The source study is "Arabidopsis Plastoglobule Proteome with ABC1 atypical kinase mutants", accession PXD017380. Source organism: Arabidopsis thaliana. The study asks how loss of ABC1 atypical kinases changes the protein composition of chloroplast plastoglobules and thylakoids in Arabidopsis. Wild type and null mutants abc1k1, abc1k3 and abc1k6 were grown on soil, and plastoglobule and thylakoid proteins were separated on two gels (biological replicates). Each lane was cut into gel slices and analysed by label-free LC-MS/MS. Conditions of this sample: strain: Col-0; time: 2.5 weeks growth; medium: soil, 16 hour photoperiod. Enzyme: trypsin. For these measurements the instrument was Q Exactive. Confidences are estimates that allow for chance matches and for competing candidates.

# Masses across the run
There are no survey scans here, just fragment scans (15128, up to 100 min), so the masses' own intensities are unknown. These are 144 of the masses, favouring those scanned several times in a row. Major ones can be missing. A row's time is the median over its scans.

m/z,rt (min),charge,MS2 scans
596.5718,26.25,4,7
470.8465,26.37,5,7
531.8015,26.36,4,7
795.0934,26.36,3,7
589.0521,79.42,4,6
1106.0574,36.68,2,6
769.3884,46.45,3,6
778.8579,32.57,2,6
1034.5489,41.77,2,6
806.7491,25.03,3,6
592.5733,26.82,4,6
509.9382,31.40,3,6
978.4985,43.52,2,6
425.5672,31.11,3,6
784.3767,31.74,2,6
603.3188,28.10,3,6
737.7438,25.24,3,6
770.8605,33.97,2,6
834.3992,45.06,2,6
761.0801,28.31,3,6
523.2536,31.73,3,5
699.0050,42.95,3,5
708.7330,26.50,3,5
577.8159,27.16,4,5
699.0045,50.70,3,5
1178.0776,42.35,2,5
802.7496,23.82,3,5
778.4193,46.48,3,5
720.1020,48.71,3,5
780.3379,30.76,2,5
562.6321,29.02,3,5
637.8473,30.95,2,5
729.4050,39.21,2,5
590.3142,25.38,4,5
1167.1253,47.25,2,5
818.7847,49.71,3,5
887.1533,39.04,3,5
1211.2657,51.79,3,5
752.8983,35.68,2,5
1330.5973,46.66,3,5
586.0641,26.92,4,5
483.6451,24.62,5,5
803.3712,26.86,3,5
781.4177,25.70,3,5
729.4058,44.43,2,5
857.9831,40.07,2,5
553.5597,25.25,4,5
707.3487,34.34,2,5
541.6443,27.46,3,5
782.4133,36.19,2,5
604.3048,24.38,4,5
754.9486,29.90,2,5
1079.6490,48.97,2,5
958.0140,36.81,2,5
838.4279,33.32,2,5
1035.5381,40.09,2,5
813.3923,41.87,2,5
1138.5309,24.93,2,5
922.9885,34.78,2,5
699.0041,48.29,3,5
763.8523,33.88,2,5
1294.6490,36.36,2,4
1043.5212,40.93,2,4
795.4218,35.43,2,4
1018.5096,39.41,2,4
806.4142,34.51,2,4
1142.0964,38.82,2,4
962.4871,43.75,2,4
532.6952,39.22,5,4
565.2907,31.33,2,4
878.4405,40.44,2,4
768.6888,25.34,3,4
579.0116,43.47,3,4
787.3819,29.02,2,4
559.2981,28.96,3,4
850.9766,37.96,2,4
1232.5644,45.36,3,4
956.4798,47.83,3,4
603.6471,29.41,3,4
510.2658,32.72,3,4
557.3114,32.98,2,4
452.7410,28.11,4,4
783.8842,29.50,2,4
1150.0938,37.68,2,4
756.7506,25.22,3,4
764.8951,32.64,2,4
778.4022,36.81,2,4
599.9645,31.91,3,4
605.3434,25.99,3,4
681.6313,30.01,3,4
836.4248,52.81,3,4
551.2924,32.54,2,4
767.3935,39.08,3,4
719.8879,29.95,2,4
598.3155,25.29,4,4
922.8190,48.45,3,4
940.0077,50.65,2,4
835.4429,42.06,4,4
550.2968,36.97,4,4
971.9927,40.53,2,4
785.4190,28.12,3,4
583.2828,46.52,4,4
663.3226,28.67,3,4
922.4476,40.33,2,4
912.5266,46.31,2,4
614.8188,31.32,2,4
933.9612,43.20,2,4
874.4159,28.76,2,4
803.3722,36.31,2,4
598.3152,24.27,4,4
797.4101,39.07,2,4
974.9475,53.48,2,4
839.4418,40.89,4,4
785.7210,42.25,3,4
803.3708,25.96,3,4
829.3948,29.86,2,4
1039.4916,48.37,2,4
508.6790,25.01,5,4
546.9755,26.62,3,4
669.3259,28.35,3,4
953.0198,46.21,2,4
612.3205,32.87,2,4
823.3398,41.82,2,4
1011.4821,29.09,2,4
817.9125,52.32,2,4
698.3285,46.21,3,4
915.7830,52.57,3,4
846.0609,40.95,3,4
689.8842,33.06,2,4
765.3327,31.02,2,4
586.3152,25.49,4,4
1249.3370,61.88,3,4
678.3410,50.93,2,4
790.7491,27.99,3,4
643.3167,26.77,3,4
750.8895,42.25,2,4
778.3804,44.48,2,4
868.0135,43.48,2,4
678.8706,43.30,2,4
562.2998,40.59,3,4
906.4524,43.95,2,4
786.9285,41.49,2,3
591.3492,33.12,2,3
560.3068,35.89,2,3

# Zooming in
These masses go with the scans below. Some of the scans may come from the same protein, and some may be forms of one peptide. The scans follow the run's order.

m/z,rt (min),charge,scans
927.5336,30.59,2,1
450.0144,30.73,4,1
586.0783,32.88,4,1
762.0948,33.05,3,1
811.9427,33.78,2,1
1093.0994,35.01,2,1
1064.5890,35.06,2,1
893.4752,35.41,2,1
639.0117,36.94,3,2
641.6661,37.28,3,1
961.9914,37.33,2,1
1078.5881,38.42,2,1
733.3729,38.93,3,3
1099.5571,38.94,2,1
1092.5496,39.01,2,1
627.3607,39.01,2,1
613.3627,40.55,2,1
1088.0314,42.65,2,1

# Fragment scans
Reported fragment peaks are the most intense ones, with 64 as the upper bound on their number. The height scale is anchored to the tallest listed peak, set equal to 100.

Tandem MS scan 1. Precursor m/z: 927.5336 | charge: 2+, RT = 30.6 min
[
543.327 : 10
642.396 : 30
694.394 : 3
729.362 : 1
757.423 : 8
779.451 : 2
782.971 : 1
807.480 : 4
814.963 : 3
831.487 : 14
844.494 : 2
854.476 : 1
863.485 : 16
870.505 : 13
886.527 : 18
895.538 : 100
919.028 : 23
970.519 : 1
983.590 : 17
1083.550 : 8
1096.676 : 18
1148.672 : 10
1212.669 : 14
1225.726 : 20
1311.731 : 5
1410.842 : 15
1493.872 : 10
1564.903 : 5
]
Possible identities:
1. KPAM[+15.9949]K[+57.0215]EIIIDVPLASR (75%)
From: Photosystem I reaction center subunit III, chloroplastic (PSAF, Q9SHE8), if the peptide is right
Fragment matches: y5 543.327 | y6 642.396 | b6-64 694.394 | y7 757.423 | y13^2+ 779.451 | b7-64 807.480 | y14^2+ 814.963 | y15-64^2+ 831.487 | y15-18^2+ 854.476 | y15^2+ 863.485 | y8 870.505 | precursor-64^2+ 895.538 | precursor-17^2+ 919.028 | y9 983.590 | y10 1096.676 | b10-64 1148.672 | b10 1212.669 | y11 1225.726 | b11 1311.731 | y12 1410.842 | y13-64 1493.872 | y14-64 1564.903

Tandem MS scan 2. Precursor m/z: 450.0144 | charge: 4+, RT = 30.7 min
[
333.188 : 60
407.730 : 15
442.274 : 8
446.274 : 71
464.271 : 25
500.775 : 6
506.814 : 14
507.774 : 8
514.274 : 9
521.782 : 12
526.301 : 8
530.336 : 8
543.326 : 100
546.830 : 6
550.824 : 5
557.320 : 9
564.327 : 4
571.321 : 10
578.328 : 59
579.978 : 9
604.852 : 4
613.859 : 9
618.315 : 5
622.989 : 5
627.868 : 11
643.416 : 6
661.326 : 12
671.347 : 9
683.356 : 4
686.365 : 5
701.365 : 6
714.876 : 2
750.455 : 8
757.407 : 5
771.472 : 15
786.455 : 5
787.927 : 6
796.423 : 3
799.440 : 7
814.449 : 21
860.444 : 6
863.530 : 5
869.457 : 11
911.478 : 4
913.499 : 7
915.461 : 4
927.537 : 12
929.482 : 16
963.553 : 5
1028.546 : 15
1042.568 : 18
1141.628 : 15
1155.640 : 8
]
Possible identities:
1. KPAM[+15.9949]KEIIIDVPLASR (99%)
From: Photosystem I reaction center subunit III, chloroplastic (PSAF, Q9SHE8)
Fragment matches: y3 333.188 | b7^2+ 407.730 | y4 446.274 | b8^2+ 464.271 | y5-17 526.301 | y5 543.326 | b10^2+ 578.328 | y11-17^2+ 604.852 | b11^2+ 627.868 | b6-18 683.356 | b6 701.365 | b7-64 750.455 | y14^2+ 786.455 | b7 814.449 | b8 927.537 | b10 1155.640

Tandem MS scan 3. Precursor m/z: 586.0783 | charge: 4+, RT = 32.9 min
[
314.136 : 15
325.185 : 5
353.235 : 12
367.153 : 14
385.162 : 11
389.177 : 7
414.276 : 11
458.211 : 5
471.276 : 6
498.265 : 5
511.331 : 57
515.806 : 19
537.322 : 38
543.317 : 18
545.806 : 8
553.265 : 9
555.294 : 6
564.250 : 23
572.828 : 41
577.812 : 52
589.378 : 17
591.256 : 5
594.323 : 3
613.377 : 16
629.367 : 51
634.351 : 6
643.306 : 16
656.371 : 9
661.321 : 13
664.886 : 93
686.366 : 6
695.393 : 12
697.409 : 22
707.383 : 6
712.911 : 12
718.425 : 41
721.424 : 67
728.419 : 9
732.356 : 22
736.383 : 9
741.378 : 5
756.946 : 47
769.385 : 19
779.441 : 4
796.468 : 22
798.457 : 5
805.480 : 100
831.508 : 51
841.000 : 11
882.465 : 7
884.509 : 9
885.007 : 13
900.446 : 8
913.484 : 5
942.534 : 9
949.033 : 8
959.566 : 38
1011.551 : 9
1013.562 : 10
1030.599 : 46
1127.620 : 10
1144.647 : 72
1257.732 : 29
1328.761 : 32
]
Possible identities:
1. LYAPESAPALALNAQIEK[+57.0215]TKR (40%)
2. LYAPESAPALALNAQIEKTK[+57.0215]R (30%)
From: Photosystem I reaction center subunit III, chloroplastic (PSAF, Q9SHE8), if the peptide is right
Fragment matches for the leading candidate: int PES 314.136 | y7-18^2+ 471.276 | y8^2+ 515.806 | y14^3+ 537.322 | int PESAPA 553.265 | y9^2+ 572.828 | y4 589.378 | y10^2+ 629.367 | b6-18 643.306 | y11-17^2+ 656.371 | b6 661.321 | y11^2+ 664.886 | y12-17^2+ 712.911 | y5 718.425 | y12^2+ 721.424 | b7 732.356 | y13^2+ 756.946 | y14-18^2+ 796.468 | y14^2+ 805.480 | y6 831.508 | y15^2+ 841.000 | y16^2+ 884.509 | y16^2+ isotope 885.007 | b9 900.446 | y7-17 942.534 | y17^2+ 949.033 | y7 959.566 | y8-17 1013.562 | y8 1030.599 | y9-17 1127.620 | y9 1144.647 | y10 1257.732 | y11 1328.761

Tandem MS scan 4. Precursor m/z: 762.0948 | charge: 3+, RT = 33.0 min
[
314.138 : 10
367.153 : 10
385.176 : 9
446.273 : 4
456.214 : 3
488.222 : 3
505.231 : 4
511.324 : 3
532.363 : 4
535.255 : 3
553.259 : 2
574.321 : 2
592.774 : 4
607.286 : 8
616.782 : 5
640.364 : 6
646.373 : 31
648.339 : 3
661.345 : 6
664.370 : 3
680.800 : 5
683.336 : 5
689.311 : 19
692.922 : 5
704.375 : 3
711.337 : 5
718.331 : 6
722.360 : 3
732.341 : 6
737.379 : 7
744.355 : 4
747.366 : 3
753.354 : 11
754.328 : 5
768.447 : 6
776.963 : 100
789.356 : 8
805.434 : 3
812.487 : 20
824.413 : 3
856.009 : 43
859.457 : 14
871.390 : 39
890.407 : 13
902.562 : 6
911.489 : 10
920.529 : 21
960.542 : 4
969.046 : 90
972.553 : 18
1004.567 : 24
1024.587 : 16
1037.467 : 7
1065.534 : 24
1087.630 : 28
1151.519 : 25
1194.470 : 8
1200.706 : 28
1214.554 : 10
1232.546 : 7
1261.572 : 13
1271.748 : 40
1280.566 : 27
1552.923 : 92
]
Possible identities:
1. LYAPESAPALALNAQIEKTKR (99%)
From: Photosystem I reaction center subunit III, chloroplastic (PSAF, Q9SHE8)
Fragment matches: int PES 314.138 | int APES 385.176 | y4 532.363 | y18^3+ 646.373 | y12^2+ 692.922 | y14-17^2+ 768.447 | y14^2+ 776.963 | y15^2+ 812.487 | y16^2+ 856.009 | y7 902.562 | y17^2+ 920.529 | y18-17^2+ 960.542 | y18^2+ 969.046 | y19^2+ 1004.567 | y9 1087.630 | y10 1200.706 | y11 1271.748 | y14 1552.923

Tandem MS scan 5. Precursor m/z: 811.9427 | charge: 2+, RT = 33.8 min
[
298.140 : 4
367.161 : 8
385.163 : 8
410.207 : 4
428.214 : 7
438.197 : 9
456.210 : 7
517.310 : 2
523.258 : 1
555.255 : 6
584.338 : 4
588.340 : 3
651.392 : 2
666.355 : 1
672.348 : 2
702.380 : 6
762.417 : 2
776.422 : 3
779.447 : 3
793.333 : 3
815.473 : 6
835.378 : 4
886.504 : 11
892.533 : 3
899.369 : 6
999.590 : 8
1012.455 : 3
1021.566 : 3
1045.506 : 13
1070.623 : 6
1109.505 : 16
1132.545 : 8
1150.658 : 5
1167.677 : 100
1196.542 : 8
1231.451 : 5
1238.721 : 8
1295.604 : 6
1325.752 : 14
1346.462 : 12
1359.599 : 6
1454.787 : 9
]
Possible identities:
1. APESAPALALNAQIEK (99%)
From: Photosystem I reaction center subunit III, chloroplastic (PSAF, Q9SHE8)
Fragment matches: b3 298.140 | b4-18 367.161 | a5 428.214 | b5-18 438.197 | b5 456.210 | y11^2+ 584.338 | y5 588.340 | y6 702.380 | y15^2+ 776.422 | y7 815.473 | y8 886.504 | y9 999.590 | y10 1070.623 | y11-17 1150.658 | y11 1167.677 | y12 1238.721 | y13 1325.752 | y14 1454.787

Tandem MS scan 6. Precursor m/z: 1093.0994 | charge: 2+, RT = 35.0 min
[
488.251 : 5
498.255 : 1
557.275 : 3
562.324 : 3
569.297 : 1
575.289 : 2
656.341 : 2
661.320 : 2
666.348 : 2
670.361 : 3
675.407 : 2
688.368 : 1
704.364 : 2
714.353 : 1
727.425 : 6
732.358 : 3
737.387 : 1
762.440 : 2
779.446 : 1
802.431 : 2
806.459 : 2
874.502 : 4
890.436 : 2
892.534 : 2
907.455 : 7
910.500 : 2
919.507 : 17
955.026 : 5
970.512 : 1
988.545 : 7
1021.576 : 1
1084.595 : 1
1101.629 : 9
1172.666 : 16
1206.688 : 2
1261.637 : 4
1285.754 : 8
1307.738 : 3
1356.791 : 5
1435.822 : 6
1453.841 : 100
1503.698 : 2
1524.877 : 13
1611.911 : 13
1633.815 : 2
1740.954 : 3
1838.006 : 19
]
Compared with scan 4, this peptide measures about 99.08 Da lighter. Moved by the same mass, divided by the ion's charge: scan 4's y9 to 988.545 (y8 here), y10 to 1101.629 (y9 here), y11 to 1172.666 (y10 here), y14 to 1453.841 (y13 here), y14^2+ to 727.425 (y13^2+ here).
Possible identities:
1. LYAPESAPALALNAQIEK[+57.0215]TK (60%)
2. LYAPESAPALALNAQIE[+57.0215]KTK (10%)
3. LYAPESAPALALNAQIEKTK[+57.0215] (5%)
From: Photosystem I reaction center subunit III, chloroplastic (PSAF, Q9SHE8), if the peptide is right
Fragment matches for the leading candidate: y4 562.324 | b6 661.320 | y5 675.407 | a7 704.364 | b7-18 714.353 | y13^2+ 727.425 | b7 732.358 | y15^2+ 806.459 | y7 874.502 | y17-18^2+ 910.500 | y17^2+ 919.507 | y18^2+ 955.026 | y8 988.545 | precursor-17^2+ 1084.595 | y9 1101.629 | y10 1172.666 | y11 1285.754 | y12 1356.791 | y13-18 1435.822 | y13 1453.841 | y14 1524.877 | y15 1611.911 | y16 1740.954 | y17 1838.006

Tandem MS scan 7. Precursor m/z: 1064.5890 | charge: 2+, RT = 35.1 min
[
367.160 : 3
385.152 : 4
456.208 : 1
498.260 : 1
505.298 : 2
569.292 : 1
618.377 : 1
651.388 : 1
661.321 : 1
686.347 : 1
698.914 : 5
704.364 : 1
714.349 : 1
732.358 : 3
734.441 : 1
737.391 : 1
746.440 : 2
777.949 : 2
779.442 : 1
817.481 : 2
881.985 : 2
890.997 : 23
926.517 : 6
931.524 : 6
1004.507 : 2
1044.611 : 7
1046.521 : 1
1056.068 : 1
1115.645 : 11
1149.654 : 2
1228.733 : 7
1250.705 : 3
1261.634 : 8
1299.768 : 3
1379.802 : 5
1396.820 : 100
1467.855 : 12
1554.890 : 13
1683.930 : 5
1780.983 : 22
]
Against scan 4, the neutral mass is about 156.10 Da lighter. Moved by the same mass, divided by the ion's charge: that scan's y9 to 931.524 (y8 here), y10 to 1044.611 (y9 here), y11 to 1115.645 (y10 here), y14 to 1396.820 (y13 here), y14^2+ to 698.914 (y13^2+ here).
Possible identities:
1. LYAPESAPALALNAQIEKTK (99%)
From: Photosystem I reaction center subunit III, chloroplastic (PSAF, Q9SHE8)
Fragment matches: y4 505.298 | b6 661.321 | y13^2+ 698.914 | a7 704.364 | b7-18 714.349 | b7 732.358 | y6 746.440 | y15^2+ 777.949 | y7 817.481 | y17-18^2+ 881.985 | y17^2+ 890.997 | y18^2+ 926.517 | y8 931.524 | y9 1044.611 | precursor-17^2+ 1056.068 | y10 1115.645 | y11 1228.733 | y12 1299.768 | y13-17 1379.802 | y13 1396.820 | y14 1467.855 | y15 1554.890 | y16 1683.930 | y17 1780.983

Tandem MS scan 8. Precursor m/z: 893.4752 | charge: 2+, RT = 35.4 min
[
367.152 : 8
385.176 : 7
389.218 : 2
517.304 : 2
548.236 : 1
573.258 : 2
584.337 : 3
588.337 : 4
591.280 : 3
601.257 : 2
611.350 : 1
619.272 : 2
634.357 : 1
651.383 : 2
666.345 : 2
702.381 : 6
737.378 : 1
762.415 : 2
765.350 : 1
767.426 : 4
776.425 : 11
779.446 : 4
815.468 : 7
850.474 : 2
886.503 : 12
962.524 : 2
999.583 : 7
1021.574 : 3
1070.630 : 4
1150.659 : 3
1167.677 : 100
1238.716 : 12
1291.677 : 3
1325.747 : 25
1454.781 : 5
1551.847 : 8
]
Relative to scan 5, the neutral mass is about 163.07 Da heavier. The peaks in common include scan 5's y9, y10, y11, y11^2+, y12, y13, y14 and y15^2+. Shifted by that mass: scan 5's b5 to 619.272 (b6 here).
Possible identities:
1. YAPESAPALALNAQIEK (99%)
From: Photosystem I reaction center subunit III, chloroplastic (PSAF, Q9SHE8)
Fragment matches: int APES 385.176 | y4 517.304 | b5 548.236 | y11^2+ 584.337 | y5 588.337 | a6 591.280 | b6-18 601.257 | y12-17^2+ 611.350 | b6 619.272 | y6 702.381 | y15-18^2+ 767.426 | y15^2+ 776.425 | y7 815.468 | y8 886.503 | y9 999.583 | y10 1070.630 | y11-17 1150.659 | y11 1167.677 | y12 1238.716 | y13 1325.747 | y14 1454.781 | y15 1551.847

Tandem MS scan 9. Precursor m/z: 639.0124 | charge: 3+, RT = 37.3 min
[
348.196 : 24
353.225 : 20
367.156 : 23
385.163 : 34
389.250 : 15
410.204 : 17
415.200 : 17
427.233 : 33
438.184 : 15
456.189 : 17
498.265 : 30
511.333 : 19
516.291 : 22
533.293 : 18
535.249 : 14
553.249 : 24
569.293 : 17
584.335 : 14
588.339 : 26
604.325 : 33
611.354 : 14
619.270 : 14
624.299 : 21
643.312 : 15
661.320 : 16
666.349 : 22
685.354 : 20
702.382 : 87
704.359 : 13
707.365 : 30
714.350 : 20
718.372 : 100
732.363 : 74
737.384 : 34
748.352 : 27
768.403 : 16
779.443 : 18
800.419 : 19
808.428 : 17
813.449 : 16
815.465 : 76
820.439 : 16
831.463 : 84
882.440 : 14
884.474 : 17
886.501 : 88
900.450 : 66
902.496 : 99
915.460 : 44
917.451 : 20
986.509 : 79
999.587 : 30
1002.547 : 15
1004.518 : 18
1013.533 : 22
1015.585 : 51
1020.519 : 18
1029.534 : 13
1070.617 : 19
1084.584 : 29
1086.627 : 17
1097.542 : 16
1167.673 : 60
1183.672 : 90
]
Possible identities: no reliable match

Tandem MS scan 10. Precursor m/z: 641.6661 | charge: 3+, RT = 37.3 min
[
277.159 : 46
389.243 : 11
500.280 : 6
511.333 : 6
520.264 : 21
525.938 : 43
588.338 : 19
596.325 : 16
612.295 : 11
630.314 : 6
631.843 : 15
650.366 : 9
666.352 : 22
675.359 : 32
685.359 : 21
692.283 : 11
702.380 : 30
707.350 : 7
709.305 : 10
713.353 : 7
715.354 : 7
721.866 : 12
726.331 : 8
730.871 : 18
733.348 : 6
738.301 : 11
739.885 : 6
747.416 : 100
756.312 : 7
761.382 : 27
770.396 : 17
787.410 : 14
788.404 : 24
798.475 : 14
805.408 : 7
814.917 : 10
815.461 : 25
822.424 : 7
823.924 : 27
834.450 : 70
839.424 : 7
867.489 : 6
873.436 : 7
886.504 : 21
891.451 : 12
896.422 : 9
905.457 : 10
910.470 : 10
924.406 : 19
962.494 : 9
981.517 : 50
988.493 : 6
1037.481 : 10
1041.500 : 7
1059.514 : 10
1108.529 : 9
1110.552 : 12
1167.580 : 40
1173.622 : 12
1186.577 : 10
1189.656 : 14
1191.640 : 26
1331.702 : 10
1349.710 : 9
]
Possible identities: unidentified

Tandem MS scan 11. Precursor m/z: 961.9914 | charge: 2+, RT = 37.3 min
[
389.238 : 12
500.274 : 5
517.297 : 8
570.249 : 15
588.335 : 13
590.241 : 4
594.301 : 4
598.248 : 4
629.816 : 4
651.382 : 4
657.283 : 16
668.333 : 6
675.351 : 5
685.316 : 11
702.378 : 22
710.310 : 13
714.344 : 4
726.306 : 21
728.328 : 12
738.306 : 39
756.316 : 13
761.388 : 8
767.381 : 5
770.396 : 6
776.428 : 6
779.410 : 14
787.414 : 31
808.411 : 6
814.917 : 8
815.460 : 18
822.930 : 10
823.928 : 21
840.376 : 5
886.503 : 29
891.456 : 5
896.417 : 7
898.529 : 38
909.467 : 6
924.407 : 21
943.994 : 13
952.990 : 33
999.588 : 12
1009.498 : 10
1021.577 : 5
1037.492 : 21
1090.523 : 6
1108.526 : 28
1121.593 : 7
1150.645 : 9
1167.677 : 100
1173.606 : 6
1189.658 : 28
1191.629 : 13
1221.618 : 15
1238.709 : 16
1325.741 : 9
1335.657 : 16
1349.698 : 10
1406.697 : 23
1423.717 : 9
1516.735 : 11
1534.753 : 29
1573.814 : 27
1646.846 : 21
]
Against scan 8, the neutral mass is about 137.03 Da heavier. Shared peaks include that scan's y5, y6, y7, y8, y9, y11, y12 and y13. Shifted by that mass: scan 8's b6 to 756.316 (b7 here).
Possible identities:
1. LYAPESAPALALNAQIEK plus an aluminium ion in place of three protons (+23.958 Da), site not determined (90%)
From: Photosystem I reaction center subunit III, chloroplastic (PSAF, Q9SHE8)
Fragment matches: y3 389.238 | y4-17 500.274 | y4 517.297 | a5 570.249 | y5 588.335 | b5 598.248 | y6 702.378 | b7-18 738.306 | b7 756.316 | y15-18^2+ 779.410 | y16-18^2+ 814.917 | y7 815.460 | y16^2+ 823.928 | y8 886.503 | a9 896.417 | b9 924.407 | precursor-18^2+ 952.990 | y9 999.588 | a10 1009.498 | b10 1037.492 | b11-18 1090.523 | b11 1108.526 | y11-17 1150.645 | y11 1167.677 | b12 1221.618 | y12 1238.709 | y13 1325.741 | b13 1335.657 | b14 1406.697 | b15-18 1516.735 | b15 1534.753 | y16 1646.846

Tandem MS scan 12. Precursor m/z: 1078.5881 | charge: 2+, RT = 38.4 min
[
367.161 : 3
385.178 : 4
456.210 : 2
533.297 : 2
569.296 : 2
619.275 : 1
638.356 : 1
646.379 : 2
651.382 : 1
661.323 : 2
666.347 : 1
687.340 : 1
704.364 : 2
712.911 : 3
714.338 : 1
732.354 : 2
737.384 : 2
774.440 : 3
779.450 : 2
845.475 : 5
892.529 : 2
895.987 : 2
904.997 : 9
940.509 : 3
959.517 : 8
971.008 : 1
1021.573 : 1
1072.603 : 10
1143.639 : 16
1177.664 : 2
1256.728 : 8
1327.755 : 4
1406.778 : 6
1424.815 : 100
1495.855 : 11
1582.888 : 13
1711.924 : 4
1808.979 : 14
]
Against scan 7, the neutral mass is about 28.00 Da heavier. Shared peaks include that scan's b6 and b7. Moved by the same mass: scan 7's y4 to 533.297, y6 to 774.440, y7 to 845.475, y8 to 959.517, y9 to 1072.603.
Possible identities:
1. LYAPESAPALALNAQIEK[+27.9949]TK (75%)
2. LYAPESAPALALNAQIEKT[+27.9949]K (10%)
From: Photosystem I reaction center subunit III, chloroplastic (PSAF, Q9SHE8)
Fragment matches for the leading candidate: y4 533.297 | y5 646.379 | b6 661.323 | a7 704.364 | y13^2+ 712.911 | b7-18 714.338 | b7 732.354 | y6 774.440 | y7 845.475 | y17-18^2+ 895.987 | y17^2+ 904.997 | y18^2+ 940.509 | y8 959.517 | y9 1072.603 | y10 1143.639 | y11 1256.728 | y12 1327.755 | y13 1424.815 | y14 1495.855 | y15 1582.888 | y16 1711.924 | y17 1808.979

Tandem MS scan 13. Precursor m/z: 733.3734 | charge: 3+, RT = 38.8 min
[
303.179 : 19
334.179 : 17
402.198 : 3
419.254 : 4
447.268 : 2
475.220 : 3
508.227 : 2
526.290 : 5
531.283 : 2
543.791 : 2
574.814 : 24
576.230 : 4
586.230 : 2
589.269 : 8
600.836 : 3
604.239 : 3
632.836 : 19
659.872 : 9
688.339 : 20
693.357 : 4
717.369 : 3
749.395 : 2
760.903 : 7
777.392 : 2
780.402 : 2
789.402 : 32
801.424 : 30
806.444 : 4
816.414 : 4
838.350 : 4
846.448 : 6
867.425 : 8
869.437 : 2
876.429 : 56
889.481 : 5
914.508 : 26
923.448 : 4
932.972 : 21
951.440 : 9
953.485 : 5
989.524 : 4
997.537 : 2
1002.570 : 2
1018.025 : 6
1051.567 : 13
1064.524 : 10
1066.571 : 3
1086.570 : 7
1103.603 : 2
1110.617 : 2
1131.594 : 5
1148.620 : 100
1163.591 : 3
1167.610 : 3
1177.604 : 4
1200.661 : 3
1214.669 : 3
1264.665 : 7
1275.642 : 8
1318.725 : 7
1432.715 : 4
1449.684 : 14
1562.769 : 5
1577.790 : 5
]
Possible identities:
1. YGLLC[+71.0371]GSDGLPHLIVNGDQR (90%)
From: Photosystem I reaction center subunit III, chloroplastic (PSAF, Q9SHE8)
Fragment matches: y2 303.179 | b3 334.179 | b4 447.268 | y4 475.220 | y9^2+ 526.290 | y10^2+ 574.814 | y5 589.269 | y12^2+ 659.872 | y6 688.339 | y13^2+ 717.369 | y14^2+ 760.903 | y15-18^2+ 780.402 | y15^2+ 789.402 | y7 801.424 | y16-18^2+ 867.425 | y16^2+ 876.429 | y8 914.508 | y17^2+ 932.972 | y18^2+ 989.524 | y19^2+ 1018.025 | y9 1051.567 | y10-17 1131.594 | y10 1148.620 | y12 1318.725 | y15 1577.790

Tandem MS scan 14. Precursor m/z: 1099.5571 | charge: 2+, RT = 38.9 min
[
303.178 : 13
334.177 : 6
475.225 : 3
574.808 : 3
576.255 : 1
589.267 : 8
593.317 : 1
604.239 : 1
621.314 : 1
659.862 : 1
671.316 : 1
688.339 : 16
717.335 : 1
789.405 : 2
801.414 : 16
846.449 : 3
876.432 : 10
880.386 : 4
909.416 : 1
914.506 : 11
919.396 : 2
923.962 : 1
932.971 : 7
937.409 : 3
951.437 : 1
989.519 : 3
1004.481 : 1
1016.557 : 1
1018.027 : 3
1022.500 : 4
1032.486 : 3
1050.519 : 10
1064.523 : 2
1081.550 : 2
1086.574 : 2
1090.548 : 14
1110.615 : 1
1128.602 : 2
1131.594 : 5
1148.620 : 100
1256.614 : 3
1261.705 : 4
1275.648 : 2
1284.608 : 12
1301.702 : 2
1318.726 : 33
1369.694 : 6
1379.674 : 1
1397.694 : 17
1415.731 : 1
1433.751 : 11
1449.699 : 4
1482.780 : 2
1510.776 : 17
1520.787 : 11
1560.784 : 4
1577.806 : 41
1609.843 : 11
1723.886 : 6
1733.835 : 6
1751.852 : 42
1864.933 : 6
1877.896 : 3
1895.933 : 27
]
The same neutral mass as scan 13, at another charge and at about the same time. Recurring here: that scan's y12, y12^2+, y15, y15^2+, y16^2+, y17^2+, y18^2+ and y19^2+.
Possible identities:
1. YGLLC[+71.0371]GSDGLPHLIVNGDQR (90%)
From: Photosystem I reaction center subunit III, chloroplastic (PSAF, Q9SHE8)
Fragment matches: y2 303.178 | b3 334.177 | y4 475.225 | y10^2+ 574.808 | y5 589.267 | a5 593.317 | b5 621.314 | y12^2+ 659.862 | y6-17 671.316 | y6 688.339 | y15^2+ 789.405 | y16^2+ 876.432 | b8 880.386 | a9 909.416 | y8 914.506 | b9-18 919.396 | y17-18^2+ 923.962 | y17^2+ 932.971 | b9 937.409 | y18^2+ 989.519 | y19^2+ 1018.027 | b10-18 1032.486 | precursor-18^2+ 1090.548 | y10-17 1131.594 | y10 1148.620 | a12 1256.614 | y11 1261.705 | b12 1284.608 | y12-17 1301.702 | y12 1318.726 | a13 1369.694 | b13-18 1379.674 | b13 1397.694 | y13-18 1415.731 | y13 1433.751 | a14 1482.780 | b14 1510.776 | y14 1520.787 | y15-17 1560.784 | y15 1577.806 | b15 1609.843 | b16 1723.886 | y16-18 1733.835 | y16 1751.852 | y17 1864.933 | b18 1895.933

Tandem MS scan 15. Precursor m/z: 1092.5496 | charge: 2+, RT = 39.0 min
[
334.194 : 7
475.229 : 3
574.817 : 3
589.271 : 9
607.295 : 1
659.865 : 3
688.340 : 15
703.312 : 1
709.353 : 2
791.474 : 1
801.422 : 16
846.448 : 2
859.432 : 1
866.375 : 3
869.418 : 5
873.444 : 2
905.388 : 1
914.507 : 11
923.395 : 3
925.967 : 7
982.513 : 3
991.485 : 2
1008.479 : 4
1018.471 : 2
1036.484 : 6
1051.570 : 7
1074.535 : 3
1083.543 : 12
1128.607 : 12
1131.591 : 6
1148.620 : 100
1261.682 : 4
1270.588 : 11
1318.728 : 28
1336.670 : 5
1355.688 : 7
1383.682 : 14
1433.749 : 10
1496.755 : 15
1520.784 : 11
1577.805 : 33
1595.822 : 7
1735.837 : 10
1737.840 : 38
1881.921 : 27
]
Relative to scan 13, this peptide measures about 14.01 Da lighter. The peaks in common include scan 13's y7, y8, y9, y10, y10^2+, y12, y12^2+ and y15. Shifted by that mass, divided by the ion's charge: scan 13's y16^2+ to 869.418, y17^2+ to 925.967, y18^2+ to 982.513.
Possible identities:
1. YGLLC[+57.0215]GSDGLPHLIVNGDQR (99%)
From: Photosystem I reaction center subunit III, chloroplastic (PSAF, Q9SHE8)
Fragment matches: y4 475.229 | y10^2+ 574.817 | y5 589.271 | b5 607.295 | y12^2+ 659.865 | y6 688.340 | y7 801.422 | b8 866.375 | y16^2+ 869.418 | b9-18 905.388 | y8 914.507 | b9 923.395 | y17^2+ 925.967 | y18^2+ 982.513 | a10 1008.479 | b10-18 1018.471 | b10 1036.484 | y9 1051.570 | precursor-18^2+ 1083.543 | y10-17 1131.591 | y10 1148.620 | b12 1270.588 | y12 1318.728 | a13 1355.688 | b13 1383.682 | y13 1433.749 | b14 1496.755 | y14 1520.784 | y15 1577.805 | b15 1595.822 | y16 1737.840 | b18 1881.921

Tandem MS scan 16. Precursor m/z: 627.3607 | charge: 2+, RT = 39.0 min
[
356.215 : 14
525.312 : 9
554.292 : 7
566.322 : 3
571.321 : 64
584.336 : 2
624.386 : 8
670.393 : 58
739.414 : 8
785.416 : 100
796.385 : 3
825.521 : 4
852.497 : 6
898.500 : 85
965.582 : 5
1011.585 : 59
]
Possible identities:
1. EIIIDVPLAS[+27.9949]R (85%)
From: Photosystem I reaction center subunit III, chloroplastic (PSAF, Q9SHE8)
Fragment matches: b3 356.215 | y5-17 554.292 | b5-18 566.322 | y5 571.321 | b5 584.336 | y6 670.393 | y7 785.416 | y8 898.500 | y9 1011.585

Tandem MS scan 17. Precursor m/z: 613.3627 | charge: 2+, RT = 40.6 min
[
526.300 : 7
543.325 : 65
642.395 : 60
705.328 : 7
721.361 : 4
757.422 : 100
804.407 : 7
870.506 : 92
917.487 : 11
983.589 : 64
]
Compared with scan 16, the neutral mass is about 28.00 Da lighter. Moved by the same mass: that scan's y5 to 543.325, y6 to 642.395, y7 to 757.422, y8 to 870.506, y9 to 983.589.
Possible identities:
1. EIIIDVPLASR (99%)
From: Photosystem I reaction center subunit III, chloroplastic (PSAF, Q9SHE8)
Fragment matches: y5-17 526.300 | y5 543.325 | y6 642.395 | y7 757.422 | y8 870.506 | y9 983.589

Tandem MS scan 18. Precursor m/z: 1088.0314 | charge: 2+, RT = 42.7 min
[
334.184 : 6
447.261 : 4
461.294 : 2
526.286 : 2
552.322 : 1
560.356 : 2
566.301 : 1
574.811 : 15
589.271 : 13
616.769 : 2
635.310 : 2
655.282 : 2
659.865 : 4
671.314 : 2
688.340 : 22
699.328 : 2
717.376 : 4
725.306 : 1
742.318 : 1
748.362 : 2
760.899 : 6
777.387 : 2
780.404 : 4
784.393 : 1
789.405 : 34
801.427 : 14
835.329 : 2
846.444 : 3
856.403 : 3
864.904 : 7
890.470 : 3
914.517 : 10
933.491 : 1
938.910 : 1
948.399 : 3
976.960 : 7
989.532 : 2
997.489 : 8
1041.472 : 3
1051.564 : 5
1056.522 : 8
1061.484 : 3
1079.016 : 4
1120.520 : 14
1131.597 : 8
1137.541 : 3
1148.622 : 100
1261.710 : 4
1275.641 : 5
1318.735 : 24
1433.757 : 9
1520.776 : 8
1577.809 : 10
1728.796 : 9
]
Compared with scan 15, this peptide measures about 9.04 Da lighter. The peaks in common include scan 15's y9, y10, y10^2+, y12, y12^2+, y13, y14 and y15. Shifted by that mass, divided by the ion's charge: that scan's y16 to 1728.796, y16^2+ to 864.904.
Possible identities:
1. YGLLC[+47.9847]GSDGLPHLIVNGDQR (90%)
From: Photosystem I reaction center subunit III, chloroplastic (PSAF, Q9SHE8)
Fragment matches: b4 447.261 | int PHLIV 560.356 | y10-17^2+ 566.301 | y10^2+ 574.811 | y5 589.271 | b6 655.282 | y12^2+ 659.865 | y6-17 671.314 | y6 688.340 | y13^2+ 717.376 | b7 742.318 | y14^2+ 760.899 | y15-18^2+ 780.404 | y7-17 784.393 | y15^2+ 789.405 | y7 801.427 | y16-17^2+ 856.403 | y16^2+ 864.904 | y8 914.517 | y19-18^2+ 997.489 | y9 1051.564 | precursor-18^2+ 1079.016 | y10-17 1131.597 | y10 1148.622 | y11 1261.710 | y12 1318.735 | y13 1433.757 | y14 1520.776 | y15 1577.809 | y16 1728.796

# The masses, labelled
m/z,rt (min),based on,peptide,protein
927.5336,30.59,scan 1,KPAM[+15.9949]K[+57.0215]EIIIDVPLASR (uncertain),"PSAF, if the peptide is right"
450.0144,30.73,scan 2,KPAM[+15.9949]KEIIIDVPLASR,PSAF
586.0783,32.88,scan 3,LYAPESAPALALNAQIEK[+57.0215]TKR (only a guess),"PSAF, if the peptide is right"
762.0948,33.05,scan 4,LYAPESAPALALNAQIEKTKR,PSAF
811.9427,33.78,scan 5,APESAPALALNAQIEK,PSAF
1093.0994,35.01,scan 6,LYAPESAPALALNAQIEK[+57.0215]TK (uncertain),"PSAF, if the peptide is right"
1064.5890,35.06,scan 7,LYAPESAPALALNAQIEKTK,PSAF
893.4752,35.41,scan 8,YAPESAPALALNAQIEK,PSAF
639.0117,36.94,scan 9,unassigned,-
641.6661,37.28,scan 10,unassigned,-
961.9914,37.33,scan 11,LYAPESAPALALNAQIEK with an aluminium ion in place of three protons (+23.958 Da) (unlocalised),PSAF
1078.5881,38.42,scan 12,LYAPESAPALALNAQIEK[+27.9949]TK (site uncertain),PSAF
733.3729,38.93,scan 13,YGLLC[+71.0371]GSDGLPHLIVNGDQR,PSAF
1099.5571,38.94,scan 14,YGLLC[+71.0371]GSDGLPHLIVNGDQR,PSAF
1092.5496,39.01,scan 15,YGLLC[+57.0215]GSDGLPHLIVNGDQR,PSAF
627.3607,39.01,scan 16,EIIIDVPLAS[+27.9949]R,PSAF
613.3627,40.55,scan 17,EIIIDVPLASR,PSAF
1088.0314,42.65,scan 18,YGLLC[+47.9847]GSDGLPHLIVNGDQR,PSAF

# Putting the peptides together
- Scans 2, 4, 5, 7, 8, 11, 12, 13, 14, 15, 16, 17 and 18: 8 peptides of Photosystem I reaction center subunit III, chloroplastic (PSAF, Q9SHE8). These scans cover residues 98-118, 126-145 and 180-195 of its 221 residues. Scans 1, 3 and 6 may belong here too.